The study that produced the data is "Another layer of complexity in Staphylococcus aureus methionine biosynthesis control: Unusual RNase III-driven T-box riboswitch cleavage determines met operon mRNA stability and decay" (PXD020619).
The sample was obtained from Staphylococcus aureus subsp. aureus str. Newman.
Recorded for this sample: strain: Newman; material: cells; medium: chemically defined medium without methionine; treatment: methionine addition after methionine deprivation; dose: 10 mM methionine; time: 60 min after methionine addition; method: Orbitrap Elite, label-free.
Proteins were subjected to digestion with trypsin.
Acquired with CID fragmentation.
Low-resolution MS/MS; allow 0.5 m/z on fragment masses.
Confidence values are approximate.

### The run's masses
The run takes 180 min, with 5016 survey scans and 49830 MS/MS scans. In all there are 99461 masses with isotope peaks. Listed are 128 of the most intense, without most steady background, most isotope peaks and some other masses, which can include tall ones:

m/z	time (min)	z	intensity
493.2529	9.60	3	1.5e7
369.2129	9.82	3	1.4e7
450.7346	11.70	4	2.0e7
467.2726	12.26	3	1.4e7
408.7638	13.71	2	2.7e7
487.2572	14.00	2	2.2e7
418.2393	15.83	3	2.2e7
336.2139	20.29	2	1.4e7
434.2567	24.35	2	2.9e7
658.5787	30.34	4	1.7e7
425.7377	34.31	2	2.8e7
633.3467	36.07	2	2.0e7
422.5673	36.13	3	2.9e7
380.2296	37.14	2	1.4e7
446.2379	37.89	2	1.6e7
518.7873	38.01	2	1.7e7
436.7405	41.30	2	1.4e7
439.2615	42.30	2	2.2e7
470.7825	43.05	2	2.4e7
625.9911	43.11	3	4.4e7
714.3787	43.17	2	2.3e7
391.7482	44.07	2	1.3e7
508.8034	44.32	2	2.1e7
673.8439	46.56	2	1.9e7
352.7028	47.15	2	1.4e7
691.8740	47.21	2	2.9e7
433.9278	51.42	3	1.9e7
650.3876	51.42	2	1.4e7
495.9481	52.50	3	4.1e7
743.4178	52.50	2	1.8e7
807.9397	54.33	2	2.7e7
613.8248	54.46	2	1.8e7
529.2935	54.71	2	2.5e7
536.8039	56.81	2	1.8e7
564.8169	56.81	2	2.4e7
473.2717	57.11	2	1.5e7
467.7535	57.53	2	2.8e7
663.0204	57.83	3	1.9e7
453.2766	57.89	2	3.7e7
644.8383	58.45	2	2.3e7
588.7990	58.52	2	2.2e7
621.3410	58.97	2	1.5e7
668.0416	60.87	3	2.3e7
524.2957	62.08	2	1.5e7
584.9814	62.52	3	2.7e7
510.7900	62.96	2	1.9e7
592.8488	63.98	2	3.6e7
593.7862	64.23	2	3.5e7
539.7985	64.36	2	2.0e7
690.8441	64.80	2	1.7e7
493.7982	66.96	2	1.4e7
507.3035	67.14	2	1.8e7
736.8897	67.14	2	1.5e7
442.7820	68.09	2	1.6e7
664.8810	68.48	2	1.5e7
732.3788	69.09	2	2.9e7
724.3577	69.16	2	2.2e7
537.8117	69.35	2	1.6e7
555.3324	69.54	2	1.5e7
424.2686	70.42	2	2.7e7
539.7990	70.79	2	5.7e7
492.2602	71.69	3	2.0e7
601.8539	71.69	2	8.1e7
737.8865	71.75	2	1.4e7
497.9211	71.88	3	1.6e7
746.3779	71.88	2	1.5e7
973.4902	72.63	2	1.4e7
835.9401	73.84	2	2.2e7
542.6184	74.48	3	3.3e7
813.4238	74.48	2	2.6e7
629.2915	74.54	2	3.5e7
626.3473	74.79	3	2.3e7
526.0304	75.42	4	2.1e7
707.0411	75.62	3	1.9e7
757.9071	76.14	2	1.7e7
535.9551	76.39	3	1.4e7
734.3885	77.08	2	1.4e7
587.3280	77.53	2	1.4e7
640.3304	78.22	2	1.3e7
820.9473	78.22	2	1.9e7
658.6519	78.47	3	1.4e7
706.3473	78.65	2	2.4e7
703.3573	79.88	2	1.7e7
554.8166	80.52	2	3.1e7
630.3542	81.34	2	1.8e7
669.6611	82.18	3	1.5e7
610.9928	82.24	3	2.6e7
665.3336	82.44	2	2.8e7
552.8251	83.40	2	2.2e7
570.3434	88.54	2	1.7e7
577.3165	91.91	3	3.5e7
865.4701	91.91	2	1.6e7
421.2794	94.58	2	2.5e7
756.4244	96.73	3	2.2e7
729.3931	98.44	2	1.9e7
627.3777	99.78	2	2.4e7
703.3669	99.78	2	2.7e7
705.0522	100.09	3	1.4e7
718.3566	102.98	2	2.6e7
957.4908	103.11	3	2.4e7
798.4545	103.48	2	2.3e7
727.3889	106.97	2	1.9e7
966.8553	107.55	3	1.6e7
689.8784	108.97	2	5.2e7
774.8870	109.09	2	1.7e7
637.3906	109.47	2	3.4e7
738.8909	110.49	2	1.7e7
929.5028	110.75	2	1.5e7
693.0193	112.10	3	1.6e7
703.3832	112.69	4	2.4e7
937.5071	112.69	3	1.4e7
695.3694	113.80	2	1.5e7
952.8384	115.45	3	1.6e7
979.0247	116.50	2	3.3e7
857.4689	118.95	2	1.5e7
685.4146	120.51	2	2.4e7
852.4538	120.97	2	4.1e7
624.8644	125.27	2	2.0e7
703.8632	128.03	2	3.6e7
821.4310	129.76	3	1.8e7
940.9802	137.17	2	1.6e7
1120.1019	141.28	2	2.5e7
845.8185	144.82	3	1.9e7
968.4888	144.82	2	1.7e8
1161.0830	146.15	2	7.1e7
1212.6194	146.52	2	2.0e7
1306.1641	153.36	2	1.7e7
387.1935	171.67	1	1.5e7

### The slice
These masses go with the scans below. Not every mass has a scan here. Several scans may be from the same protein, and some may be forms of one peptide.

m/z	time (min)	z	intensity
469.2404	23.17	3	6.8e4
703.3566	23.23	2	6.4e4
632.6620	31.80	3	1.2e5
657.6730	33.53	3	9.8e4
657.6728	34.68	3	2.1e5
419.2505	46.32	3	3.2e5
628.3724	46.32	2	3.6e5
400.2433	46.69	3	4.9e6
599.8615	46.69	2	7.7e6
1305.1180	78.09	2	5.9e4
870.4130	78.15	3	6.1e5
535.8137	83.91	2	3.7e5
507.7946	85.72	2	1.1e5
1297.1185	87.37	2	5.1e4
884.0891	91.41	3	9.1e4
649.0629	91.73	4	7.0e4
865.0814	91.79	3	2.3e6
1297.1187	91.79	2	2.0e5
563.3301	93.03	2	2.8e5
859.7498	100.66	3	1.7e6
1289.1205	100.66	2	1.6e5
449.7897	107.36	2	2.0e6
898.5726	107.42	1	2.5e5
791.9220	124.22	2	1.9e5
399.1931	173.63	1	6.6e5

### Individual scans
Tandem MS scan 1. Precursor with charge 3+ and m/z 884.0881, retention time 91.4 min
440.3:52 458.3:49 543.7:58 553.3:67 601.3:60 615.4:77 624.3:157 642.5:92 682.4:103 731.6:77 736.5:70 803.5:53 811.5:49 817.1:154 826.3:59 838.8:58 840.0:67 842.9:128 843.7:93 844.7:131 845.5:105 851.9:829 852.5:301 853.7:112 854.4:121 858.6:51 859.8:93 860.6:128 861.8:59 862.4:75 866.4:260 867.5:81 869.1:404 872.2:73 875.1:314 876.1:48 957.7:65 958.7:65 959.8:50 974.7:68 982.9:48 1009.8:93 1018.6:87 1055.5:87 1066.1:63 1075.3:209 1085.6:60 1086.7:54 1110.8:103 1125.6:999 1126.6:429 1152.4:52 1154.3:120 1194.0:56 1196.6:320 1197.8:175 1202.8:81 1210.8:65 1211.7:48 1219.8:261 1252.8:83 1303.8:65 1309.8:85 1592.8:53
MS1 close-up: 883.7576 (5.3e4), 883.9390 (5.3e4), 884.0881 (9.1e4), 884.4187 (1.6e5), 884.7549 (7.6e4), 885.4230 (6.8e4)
Interpretation: VLMSALANAEH(cam)NYDM(ox)NTDELVVK, 30%; else VLMSALANAEHNYDM(ox)NTD(cam)ELVVK, 20%; else VLMSALANAEHNYDM(ox)NTDE(cam)LVVK, 15%
Same sequence; the site is what is uncertain.
Fragment ions for the first candidate: 1219.8: y21^2+, 1075.3: y18^2+, 817.1: y13-H2O^2+, 854.4: b9-NH3, 1154.3: y20^2+, 1110.8: y19^2+, 1018.6: y17^2+, 1252.8: b22^2+, 1202.8: b21^2+, 615.4: b6, 736.5: b13^2+, 1066.1: y18-H2O^2+, 803.5: y7, 440.3: y4-H2O, 458.3: y4, 982.9: y16^2+

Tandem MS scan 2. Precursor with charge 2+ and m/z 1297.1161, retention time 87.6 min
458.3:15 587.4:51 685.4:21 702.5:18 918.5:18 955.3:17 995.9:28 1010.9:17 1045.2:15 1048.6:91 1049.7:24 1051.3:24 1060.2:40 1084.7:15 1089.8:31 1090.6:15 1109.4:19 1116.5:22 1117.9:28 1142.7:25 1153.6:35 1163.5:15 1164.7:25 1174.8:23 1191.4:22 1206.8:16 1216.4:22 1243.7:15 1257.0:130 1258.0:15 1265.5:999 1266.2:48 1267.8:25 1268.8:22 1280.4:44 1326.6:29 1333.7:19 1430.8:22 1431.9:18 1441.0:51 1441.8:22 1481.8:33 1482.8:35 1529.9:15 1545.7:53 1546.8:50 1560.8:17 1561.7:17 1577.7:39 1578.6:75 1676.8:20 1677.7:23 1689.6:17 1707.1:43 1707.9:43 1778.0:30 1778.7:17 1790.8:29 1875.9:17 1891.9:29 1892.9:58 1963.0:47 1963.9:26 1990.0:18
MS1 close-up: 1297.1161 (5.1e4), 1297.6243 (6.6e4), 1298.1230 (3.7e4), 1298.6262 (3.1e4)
Interpretation: VLM(ox)SALANAEHNYDMNTDELVVK, 99%
Fragment ions: 1048.6: y9, 1545.7: b14, 587.4: y5, 1546.8: b14 iso1, 1963.0: y17, 1577.7: y13, 1153.6: b11, 1778.0: y15, 1326.6: y11, 1790.8: b16, 1963.9: y17 iso1, 1267.8: b12, 1049.7: y9 iso1, 1677.7: b15 iso1, 1430.8: b13, 1268.8: b12 iso1, 1676.8: b15, 1431.9: b13 iso1

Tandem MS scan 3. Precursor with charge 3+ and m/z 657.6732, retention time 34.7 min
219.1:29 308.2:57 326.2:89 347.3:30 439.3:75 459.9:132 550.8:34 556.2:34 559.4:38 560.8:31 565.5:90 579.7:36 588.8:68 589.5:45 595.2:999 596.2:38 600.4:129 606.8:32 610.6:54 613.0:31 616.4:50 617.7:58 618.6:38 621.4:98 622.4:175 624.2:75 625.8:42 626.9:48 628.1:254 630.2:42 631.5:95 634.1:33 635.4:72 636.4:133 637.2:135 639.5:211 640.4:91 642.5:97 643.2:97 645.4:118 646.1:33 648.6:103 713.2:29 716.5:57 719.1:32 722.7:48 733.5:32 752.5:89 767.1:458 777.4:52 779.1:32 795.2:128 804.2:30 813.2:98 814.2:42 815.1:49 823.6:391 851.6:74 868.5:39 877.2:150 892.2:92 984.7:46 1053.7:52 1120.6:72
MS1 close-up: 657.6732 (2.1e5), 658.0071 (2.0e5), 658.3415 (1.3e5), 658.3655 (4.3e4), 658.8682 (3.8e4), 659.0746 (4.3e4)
Interpretation: TSHITIVVSDGK(cam)EEAKEA, 40%; else TSHITIVVSDGKE(cam)EAKEA, 15%; else TSHITIVVSDGKEE(cam)AKEA, 10%
Same sequence; the site is what is uncertain.
Fragment ions for the first candidate: 595.2: y16^3+, 767.1: y14^2+, 823.6: y15^2+, 628.1: b17^3+, 639.5: b12-H2O^2+, 877.2: b16^2+, 459.9: y8^2+, 648.6: b12^2+, 813.2: b15^2+, 892.2: y16^2+, 752.5: b7, 326.2: b3, 439.3: b4, 851.6: b8, 1120.6: y10, 635.4: b6-H2O, 716.5: y13^2+, 308.2: b3-H2O, 610.6: y11^2+, 1053.7: b10, 777.4: b14^2+, 560.8: y10^2+, 347.3: y3, 219.1: y2, 713.2: b13^2+

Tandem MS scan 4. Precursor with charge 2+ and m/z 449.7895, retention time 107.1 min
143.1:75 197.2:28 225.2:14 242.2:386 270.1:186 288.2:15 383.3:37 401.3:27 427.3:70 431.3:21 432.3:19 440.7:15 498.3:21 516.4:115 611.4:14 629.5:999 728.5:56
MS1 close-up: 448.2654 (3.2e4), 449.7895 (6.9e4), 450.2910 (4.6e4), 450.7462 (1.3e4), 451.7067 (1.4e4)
Interpretation: (cam)-LVLDLIR, 85%
Fragment ions: 629.5: y5, 242.2: a2, 270.1: b2, 516.4: y4, 143.1: a1, 728.5: y6, 401.3: y3, 498.3: b4, 288.2: y2

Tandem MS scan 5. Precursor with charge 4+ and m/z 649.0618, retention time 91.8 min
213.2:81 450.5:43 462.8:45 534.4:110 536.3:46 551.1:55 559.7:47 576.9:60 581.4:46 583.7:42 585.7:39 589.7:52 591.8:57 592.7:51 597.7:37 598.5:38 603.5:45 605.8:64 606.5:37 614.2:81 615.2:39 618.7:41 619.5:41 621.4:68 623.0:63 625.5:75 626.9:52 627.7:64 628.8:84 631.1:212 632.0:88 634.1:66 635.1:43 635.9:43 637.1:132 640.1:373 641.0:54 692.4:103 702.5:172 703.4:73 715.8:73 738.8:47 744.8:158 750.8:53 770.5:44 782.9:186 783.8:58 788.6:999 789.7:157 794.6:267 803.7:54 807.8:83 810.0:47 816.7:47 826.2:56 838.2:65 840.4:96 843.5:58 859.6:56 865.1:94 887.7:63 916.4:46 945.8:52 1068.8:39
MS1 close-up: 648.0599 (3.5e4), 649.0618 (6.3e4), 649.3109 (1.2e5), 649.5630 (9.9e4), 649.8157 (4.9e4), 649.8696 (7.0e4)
Interpretation: VLM(ox)SALANAEHNYDMNTDELVVK, 98%
Fragment ions: 794.6: y21^3+, 702.5: y6 or b7, 213.2: b2, 1068.8: b19^2+

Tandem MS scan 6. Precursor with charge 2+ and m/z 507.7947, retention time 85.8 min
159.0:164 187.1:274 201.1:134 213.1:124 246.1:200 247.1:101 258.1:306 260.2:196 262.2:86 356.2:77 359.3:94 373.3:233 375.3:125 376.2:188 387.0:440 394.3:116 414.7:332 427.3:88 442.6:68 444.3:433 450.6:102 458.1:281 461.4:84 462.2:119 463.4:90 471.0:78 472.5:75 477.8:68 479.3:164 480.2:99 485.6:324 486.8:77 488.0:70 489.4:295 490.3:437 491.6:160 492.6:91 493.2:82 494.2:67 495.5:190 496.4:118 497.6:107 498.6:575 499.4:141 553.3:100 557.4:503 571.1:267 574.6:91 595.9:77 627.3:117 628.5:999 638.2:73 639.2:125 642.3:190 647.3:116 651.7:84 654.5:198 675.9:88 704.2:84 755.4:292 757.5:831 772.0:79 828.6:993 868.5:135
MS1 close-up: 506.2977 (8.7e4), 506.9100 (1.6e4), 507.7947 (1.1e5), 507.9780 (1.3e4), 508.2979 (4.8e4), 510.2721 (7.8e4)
Interpretation: N(deam)AAEAIAILK, 98%
Fragment ions: 628.5: y6, 828.6: y8, 757.5: y7, 498.6: precursor-H2O^2+, 557.4: y5, 444.3: y4, 414.7: y8^2+, 258.1: b3, 755.4: b8, 458.1: b5, 187.1: b2, 373.3: y3, 260.2: y2, 642.3: b7, 159.0: a2, 868.5: b9, 553.3: b6-H2O, 359.3: a4, 427.3: y4-NH3, 356.2: y3-NH3

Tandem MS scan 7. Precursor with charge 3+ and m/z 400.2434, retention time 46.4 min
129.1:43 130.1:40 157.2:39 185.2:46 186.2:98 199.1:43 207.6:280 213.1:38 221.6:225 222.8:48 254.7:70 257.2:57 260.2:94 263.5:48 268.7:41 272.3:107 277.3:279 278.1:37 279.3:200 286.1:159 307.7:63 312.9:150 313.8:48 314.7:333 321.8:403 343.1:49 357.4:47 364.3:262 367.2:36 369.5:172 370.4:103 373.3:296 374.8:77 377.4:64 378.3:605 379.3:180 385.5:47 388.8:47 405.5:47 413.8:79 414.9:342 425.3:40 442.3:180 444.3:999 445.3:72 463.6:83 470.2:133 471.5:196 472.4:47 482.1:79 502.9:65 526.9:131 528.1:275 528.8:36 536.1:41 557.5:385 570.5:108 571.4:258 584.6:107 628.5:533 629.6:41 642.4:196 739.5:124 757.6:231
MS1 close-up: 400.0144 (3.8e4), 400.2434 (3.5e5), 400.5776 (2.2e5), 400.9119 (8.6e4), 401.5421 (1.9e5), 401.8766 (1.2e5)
Against scan 6, the neutral mass is about 184.13 Da heavier. The peaks in common include scan 6's y2, y3, y4, y5, y6, y7 and y8^2+. Moved by the same mass: that scan's b3 to 442.3 (b5 here), b5 to 642.4 (b7 here).
Interpretation: GKNAAEAIAILK, 99%
Fragment ions: 444.3: y4, 378.3: b8^2+, 628.5: y6, 321.8: b7^2+, 557.5: y5, 414.9: y8^2+, 314.7: y6^2+, 373.3: y3, 277.3: b6-H2O^2+, 571.4: b6, 757.6: y7, 221.6: b5^2+, 279.3: y5^2+, 642.4: b7, 442.3: b5, 286.1: b6^2+, 312.9: b7-H2O^2+, 470.2: b10^2+, 526.9: b11^2+, 739.5: y7-H2O, 272.3: a3, 186.2: b2, 260.2: y2, 413.8: b9^2+, 445.3: y4 iso1, 629.6: y6 iso1, 425.3: b5-NH3

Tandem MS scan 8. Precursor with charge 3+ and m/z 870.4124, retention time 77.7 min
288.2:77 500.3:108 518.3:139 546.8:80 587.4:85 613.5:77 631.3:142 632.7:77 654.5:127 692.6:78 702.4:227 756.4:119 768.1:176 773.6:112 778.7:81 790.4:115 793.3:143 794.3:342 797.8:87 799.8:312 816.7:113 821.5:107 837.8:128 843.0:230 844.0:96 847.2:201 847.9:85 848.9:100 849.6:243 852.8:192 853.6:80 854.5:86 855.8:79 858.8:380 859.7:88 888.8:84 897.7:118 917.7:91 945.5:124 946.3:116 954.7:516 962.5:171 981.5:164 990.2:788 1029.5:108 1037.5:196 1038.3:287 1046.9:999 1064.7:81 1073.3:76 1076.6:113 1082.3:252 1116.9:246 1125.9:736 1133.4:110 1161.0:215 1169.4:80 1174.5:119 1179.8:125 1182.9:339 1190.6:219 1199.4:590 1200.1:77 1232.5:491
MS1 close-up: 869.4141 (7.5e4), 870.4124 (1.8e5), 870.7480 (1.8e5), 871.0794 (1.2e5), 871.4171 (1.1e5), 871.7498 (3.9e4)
Interpretation: VLM(ox)SALANAEHNYDM(ox)NTDELVVK, 99%
Fragment ions: 1046.9: y18^2+, 990.2: y17^2+, 1125.9: y20^2+, 1199.4: y21^2+, 954.7: y16^2+ or b17^2+, 1232.5: b22^2+, 1182.9: b21^2+, 799.8: y21^3+, 1082.3: y19^2+, 702.4: y6 or b7, 847.2: b15^2+, 631.3: b6, 518.3: b5, 1179.8: y10, 945.5: b17-H2O^2+ or y16-H2O^2+, 897.7: y15^2+, 1076.6: b19^2+, 773.6: b14^2+, 1133.4: b20^2+, 500.3: b5-H2O, 917.7: y8, 797.8: y13^2+, 587.4: y5, 1064.7: y9, 613.5: b6-H2O

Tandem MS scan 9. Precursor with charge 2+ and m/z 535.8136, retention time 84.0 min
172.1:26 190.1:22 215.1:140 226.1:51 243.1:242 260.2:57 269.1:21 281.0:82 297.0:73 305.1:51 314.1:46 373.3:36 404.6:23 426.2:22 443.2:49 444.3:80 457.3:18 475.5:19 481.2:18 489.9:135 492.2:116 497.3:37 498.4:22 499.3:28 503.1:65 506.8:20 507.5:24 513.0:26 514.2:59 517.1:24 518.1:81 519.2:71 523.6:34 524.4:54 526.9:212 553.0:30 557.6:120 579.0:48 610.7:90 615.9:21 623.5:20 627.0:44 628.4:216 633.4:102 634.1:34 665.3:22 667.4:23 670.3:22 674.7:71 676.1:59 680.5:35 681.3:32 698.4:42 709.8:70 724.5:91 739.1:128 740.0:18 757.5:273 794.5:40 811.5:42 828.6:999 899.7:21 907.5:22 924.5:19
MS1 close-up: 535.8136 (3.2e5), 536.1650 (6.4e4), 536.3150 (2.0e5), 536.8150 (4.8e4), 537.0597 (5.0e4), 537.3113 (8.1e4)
Compared with scan 6, this peptide measures about 56.04 Da heavier. Recurring here: that scan's y2, y3, y4, y5, y6, y7 and y8. Moved by the same mass: that scan's b2 to 243.1, b5 to 514.2, b7 to 698.4, b9 to 924.5.
Interpretation: (cam)-NAAEAIAILK, 75%
Fragment ions: 828.6: y8, 757.5: y7, 243.1: b2, 628.4: y6, 526.9: precursor-H2O^2+, 215.1: a2, 557.6: y5, 444.3: y4, 297.0: b3-NH3, 514.2: b5, 260.2: y2, 226.1: b2-NH3, 443.2: b4, 698.4: b7, 794.5: b8-NH3, 373.3: y3, 172.1: b1, 907.5: b9-NH3, 670.3: a7, 924.5: b9

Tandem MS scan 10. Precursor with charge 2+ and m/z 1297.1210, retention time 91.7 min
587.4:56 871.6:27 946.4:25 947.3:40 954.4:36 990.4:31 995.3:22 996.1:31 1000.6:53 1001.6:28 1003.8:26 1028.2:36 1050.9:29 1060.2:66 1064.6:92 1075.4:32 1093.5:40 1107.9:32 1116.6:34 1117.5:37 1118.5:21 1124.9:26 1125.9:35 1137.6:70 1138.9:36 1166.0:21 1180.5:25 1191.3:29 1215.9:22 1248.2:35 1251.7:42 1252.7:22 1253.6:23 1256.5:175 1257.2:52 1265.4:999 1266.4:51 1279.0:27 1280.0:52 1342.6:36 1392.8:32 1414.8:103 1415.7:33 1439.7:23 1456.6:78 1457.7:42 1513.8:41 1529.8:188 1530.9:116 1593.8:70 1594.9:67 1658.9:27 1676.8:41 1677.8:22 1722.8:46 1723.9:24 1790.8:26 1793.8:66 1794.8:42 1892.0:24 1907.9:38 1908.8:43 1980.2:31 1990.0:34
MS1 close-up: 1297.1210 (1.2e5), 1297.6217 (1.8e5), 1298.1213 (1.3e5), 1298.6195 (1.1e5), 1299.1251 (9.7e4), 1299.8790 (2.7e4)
Interpretation: VLMSALANAEHNYDM(ox)NTDELVVK, 99%
Fragment ions: 1529.8: b14, 1530.9: b14 iso1, 1414.8: b13, 1064.6: y9, 1137.6: b11, 1593.8: y13, 1594.9: y13 iso1, 1793.8: y15, 1000.6: b10, 1722.8: y14, 1908.8: y16 iso1, 1251.7: b12, 1794.8: y15 iso1, 1676.8: b15, 1907.9: y16, 1342.6: y11, 1990.0: b18-NH3, 1415.7: b13 iso1, 1191.3: y21^2+, 1001.6: b10 iso1, 871.6: b9, 1658.9: b15-H2O, 1790.8: b16, 1723.9: y14 iso1, 1892.0: b17, 1439.7: y12-NH3, 1252.7: b12 iso1, 1677.8: b15 iso1

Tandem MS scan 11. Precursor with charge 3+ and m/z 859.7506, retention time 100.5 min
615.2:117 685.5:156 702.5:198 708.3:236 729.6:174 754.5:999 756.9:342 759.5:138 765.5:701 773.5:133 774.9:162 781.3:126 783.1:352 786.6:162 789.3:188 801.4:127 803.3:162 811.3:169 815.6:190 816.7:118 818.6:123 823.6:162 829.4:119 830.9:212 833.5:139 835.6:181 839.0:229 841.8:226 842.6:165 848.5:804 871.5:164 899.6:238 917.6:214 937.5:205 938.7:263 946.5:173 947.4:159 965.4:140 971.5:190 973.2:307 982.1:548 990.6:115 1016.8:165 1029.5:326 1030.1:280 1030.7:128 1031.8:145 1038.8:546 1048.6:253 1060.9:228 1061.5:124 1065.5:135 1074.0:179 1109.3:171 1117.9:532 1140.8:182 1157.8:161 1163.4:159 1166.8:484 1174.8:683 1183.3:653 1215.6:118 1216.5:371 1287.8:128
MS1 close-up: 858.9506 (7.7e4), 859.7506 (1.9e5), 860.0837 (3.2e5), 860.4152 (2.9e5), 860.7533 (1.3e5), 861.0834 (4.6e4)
Against scan 10, this peptide measures about 16.00 Da lighter. Recurring here: scan 10's b9. Shifted by that mass, divided by the ion's charge: scan 10's y9 to 1048.6, y21^2+ to 1183.3.
Interpretation: VLMSALANAEHNYDMNTDELVVK, 99%
Fragment ions: 765.5: b14^2+, 1183.3: y21^2+, 982.1: y17^2+, 1038.8: y18^2+, 1117.9: y20^2+, 1166.8: b21^2+, 1216.5: b22^2+, 938.7: b17^2+, 1048.6: y9, 917.6: y8, 830.9: b15^2+, 702.5: y6, 789.3: y13^2+ or y21^3+, 1074.0: y19^2+, 946.5: y16^2+, 871.5: b9, 803.3: y7, 1163.4: y10

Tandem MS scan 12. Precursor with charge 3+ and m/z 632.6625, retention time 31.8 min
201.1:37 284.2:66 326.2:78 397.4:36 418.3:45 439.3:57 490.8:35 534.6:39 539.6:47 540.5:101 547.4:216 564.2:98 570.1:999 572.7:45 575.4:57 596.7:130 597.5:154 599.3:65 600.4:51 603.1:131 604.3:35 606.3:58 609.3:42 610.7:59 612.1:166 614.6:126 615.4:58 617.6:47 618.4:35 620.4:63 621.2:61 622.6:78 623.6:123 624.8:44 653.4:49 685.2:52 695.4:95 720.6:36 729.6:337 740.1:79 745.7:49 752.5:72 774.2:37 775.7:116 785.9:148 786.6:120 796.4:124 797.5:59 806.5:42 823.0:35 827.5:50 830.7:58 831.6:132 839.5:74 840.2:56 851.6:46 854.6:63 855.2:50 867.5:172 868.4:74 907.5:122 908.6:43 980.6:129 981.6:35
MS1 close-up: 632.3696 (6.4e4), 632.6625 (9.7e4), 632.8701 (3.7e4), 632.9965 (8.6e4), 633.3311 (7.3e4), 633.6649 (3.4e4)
Interpretation: TSHITIVVSD(-h2o)GKEEAKEA, 40%; else TSHITIVVS(-h2o)DGKEEAKEA, 30%; else TSHITIVVSDGKE(-h2o)EAKEA, 10%; else TSHITIVVSDGKEE(-h2o)AKEA, 5%
Same sequence; the site is what is uncertain.
Fragment ions for the first candidate: 570.1: y16^3+, 729.6: y14^2+, 547.4: y5, 785.9: y15^2+, 775.7: b15^2+, 540.5: b5, 740.1: b14^2+, 622.6: y12^2+, 326.2: b3, 752.5: b7, 854.6: y16^2+, 439.3: b4, 653.4: b6, 851.6: b8, 418.3: y4

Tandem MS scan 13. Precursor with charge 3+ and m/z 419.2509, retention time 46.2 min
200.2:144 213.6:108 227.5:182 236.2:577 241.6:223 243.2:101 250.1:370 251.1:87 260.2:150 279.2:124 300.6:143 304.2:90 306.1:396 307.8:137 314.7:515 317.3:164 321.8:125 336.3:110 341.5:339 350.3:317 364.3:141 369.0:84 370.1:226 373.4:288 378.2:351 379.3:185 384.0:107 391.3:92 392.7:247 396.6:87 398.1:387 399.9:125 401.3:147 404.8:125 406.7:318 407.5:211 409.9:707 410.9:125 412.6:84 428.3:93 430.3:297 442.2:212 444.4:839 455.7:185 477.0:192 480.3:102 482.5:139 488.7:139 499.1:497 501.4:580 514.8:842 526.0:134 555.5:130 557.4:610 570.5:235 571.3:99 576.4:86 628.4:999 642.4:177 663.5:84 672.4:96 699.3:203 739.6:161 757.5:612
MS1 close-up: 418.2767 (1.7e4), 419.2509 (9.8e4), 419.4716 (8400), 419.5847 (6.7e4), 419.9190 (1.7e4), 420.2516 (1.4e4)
Interpretation: (cam)-GKNAAEAIAILK, 35%; else GK(cam)NAAEAIAILK, 25%
Same sequence; the site is what is uncertain.
Fragment ions for the first candidate: 628.4: y6, 444.4: y4, 757.5: y7, 557.4: y5, 314.7: b6^2+ or y6^2+, 499.1: b10^2+, 250.1: b5^2+, 406.7: b8^2+, 350.3: b7^2+, 373.4: y3, 442.2: b9^2+, 699.3: b7, 260.2: y2, 555.5: b11^2+, 243.2: b2, 428.3: b4

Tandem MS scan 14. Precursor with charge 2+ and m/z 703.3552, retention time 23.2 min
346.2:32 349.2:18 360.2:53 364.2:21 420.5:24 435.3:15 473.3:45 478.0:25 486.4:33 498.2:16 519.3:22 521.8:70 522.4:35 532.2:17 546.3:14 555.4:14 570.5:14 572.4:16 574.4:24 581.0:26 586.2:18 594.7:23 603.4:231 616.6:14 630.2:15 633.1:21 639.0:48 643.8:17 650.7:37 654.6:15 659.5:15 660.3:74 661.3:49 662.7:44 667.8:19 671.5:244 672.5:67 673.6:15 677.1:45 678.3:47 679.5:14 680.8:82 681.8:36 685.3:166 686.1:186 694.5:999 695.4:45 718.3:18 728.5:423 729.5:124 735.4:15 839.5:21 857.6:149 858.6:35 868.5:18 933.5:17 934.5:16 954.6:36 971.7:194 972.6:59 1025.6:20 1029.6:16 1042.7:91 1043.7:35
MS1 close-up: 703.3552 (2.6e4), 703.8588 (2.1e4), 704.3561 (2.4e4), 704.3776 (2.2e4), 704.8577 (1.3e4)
Interpretation: EAYANEGPTLK(cam)R, 90%
Fragment ions: 694.5: precursor-H2O^2+, 728.5: y6, 671.5: y5, 603.4: y10^2+, 971.7: y8, 857.6: y7, 729.5: y6 iso1, 1042.7: y9, 660.3: b6-H2O, 672.5: y5 iso1, 972.6: y8 iso1, 360.2: y2, 639.0: y11^2+, 678.3: b6, 473.3: y3, 954.6: y8-NH3, 1043.7: y9 iso1, 858.6: y7 iso1, 486.4: y8^2+, 346.2: b3-H2O, 574.4: y4, 364.2: b3, 839.5: y7-H2O, 1025.6: y9-NH3

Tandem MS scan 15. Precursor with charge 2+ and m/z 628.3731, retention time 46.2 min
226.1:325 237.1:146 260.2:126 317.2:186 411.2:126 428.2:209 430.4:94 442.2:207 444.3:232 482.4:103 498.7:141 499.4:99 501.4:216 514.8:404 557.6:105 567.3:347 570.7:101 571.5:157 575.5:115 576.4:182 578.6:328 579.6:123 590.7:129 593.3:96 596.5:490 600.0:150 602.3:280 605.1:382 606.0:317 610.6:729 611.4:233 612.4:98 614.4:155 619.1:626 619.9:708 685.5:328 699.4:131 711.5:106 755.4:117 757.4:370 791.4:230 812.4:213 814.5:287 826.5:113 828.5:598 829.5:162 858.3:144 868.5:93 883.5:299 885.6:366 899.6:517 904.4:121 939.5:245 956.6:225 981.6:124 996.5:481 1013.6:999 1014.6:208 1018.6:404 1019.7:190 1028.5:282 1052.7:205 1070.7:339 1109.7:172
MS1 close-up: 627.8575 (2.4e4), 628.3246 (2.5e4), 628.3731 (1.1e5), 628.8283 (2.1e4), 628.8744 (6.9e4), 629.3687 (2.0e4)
Interpretation: (cam)-GKNAAEAIAILK, 50%; else GK(cam)NAAEAIAILK, 20%
Same sequence; the site is what is uncertain.
Fragment ions for the first candidate: 1013.6: y10, 619.1: precursor-H2O^2+, 828.5: y8, 899.6: y9, 996.5: b10, 757.4: y7, 226.1: b2-NH3, 883.5: b9, 444.3: y4, 812.4: b8, 428.2: b4, 1014.6: y10 iso1, 1109.7: b11, 829.5: y8 iso1, 571.5: y11^2+, 699.4: b7, 260.2: y2, 411.2: b4-NH3, 499.4: b5

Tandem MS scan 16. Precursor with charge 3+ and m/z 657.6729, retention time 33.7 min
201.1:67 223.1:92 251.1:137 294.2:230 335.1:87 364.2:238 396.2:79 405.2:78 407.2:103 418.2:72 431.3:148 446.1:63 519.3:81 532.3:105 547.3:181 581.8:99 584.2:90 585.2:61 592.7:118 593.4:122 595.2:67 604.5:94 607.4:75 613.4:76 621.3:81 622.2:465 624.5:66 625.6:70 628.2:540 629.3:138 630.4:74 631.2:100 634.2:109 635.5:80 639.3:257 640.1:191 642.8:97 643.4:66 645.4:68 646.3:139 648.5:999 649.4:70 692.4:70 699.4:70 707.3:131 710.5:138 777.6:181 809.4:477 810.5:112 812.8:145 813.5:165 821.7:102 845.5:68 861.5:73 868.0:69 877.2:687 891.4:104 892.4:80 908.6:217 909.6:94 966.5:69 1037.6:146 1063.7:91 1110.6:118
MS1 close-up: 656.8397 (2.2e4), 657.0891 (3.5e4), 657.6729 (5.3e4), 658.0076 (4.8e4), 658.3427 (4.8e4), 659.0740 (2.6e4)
Interpretation: TSH(cam)ITIVVSDGKEEAKEA, 45%; else (cam)-TSHITIVVSDGKEEAKEA, 25%
Same sequence; the site is what is uncertain.
Fragment ions for the first candidate: 648.5: b12^2+, 877.2: b16^2+, 628.2: b17^3+, 809.4: b7, 908.6: b8, 777.6: b14^2+, 547.3: y5, 431.3: y8^2+, 812.8: b15^2+, 710.5: b6, 1110.6: b10, 810.5: b7 iso1, 532.3: y10^2+, 631.2: y12^2+, 581.8: y11^2+, 909.6: b8 iso1, 1063.7: y10, 584.2: b11^2+, 405.2: b7^2+, 861.5: y8, 418.2: y4, 692.4: b6-H2O, 868.0: b16-H2O^2+, 201.1: y2-H2O

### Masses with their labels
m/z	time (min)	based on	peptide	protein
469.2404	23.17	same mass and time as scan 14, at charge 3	EAYANEGPTLK(cam)R	rplV
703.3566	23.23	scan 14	EAYANEGPTLK(cam)R	rplV
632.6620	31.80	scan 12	TSHITIVVSD(-h2o)GKEEAKEA (site uncertain)	rplV
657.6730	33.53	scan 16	TSH(cam)ITIVVSDGKEEAKEA (only a guess)	rplV, if the peptide is right
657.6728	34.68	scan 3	TSHITIVVSDGK(cam)EEAKEA (only a guess)	rplV, if the peptide is right
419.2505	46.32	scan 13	(cam)-GKNAAEAIAILK (only a guess)	rplV, if the peptide is right
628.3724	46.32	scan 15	(cam)-GKNAAEAIAILK (only a guess)	rplV, if the peptide is right
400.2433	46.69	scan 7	GKNAAEAIAILK	rplV
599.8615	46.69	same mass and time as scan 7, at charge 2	GKNAAEAIAILK	rplV
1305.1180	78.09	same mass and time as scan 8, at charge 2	VLM(ox)SALANAEHNYDM(ox)NTDELVVK	rplV
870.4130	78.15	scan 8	VLM(ox)SALANAEHNYDM(ox)NTDELVVK	rplV
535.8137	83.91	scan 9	(cam)-NAAEAIAILK (uncertain)	rplV, if the peptide is right
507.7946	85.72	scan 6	N(deam)AAEAIAILK	rplV
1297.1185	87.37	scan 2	VLM(ox)SALANAEHNYDMNTDELVVK	rplV
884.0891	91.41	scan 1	VLMSALANAEH(cam)NYDM(ox)NTDELVVK (only a guess)	rplV, if the peptide is right
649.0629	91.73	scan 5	VLM(ox)SALANAEHNYDMNTDELVVK	rplV
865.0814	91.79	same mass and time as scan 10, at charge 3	VLMSALANAEHNYDM(ox)NTDELVVK	rplV
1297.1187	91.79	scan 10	VLMSALANAEHNYDM(ox)NTDELVVK	rplV
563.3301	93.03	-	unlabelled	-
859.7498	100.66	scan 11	VLMSALANAEHNYDMNTDELVVK	rplV
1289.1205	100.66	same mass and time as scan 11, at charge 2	VLMSALANAEHNYDMNTDELVVK	rplV
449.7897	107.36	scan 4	(cam)-LVLDLIR	rplV
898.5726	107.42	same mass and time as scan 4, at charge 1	(cam)-LVLDLIR	rplV
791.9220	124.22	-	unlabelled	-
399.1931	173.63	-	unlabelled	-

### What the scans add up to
- Scans 2, 4, 5, 6, 7, 8, 10, 11, 12 and 14: 6 peptides of Large ribosomal subunit protein uL22 (rplV, A6QJ87). These scans cover residues 19-37, 50-84 and 100-117 of its 117 residues. Scans 1, 3, 9, 13, 15 and 16 may belong here too.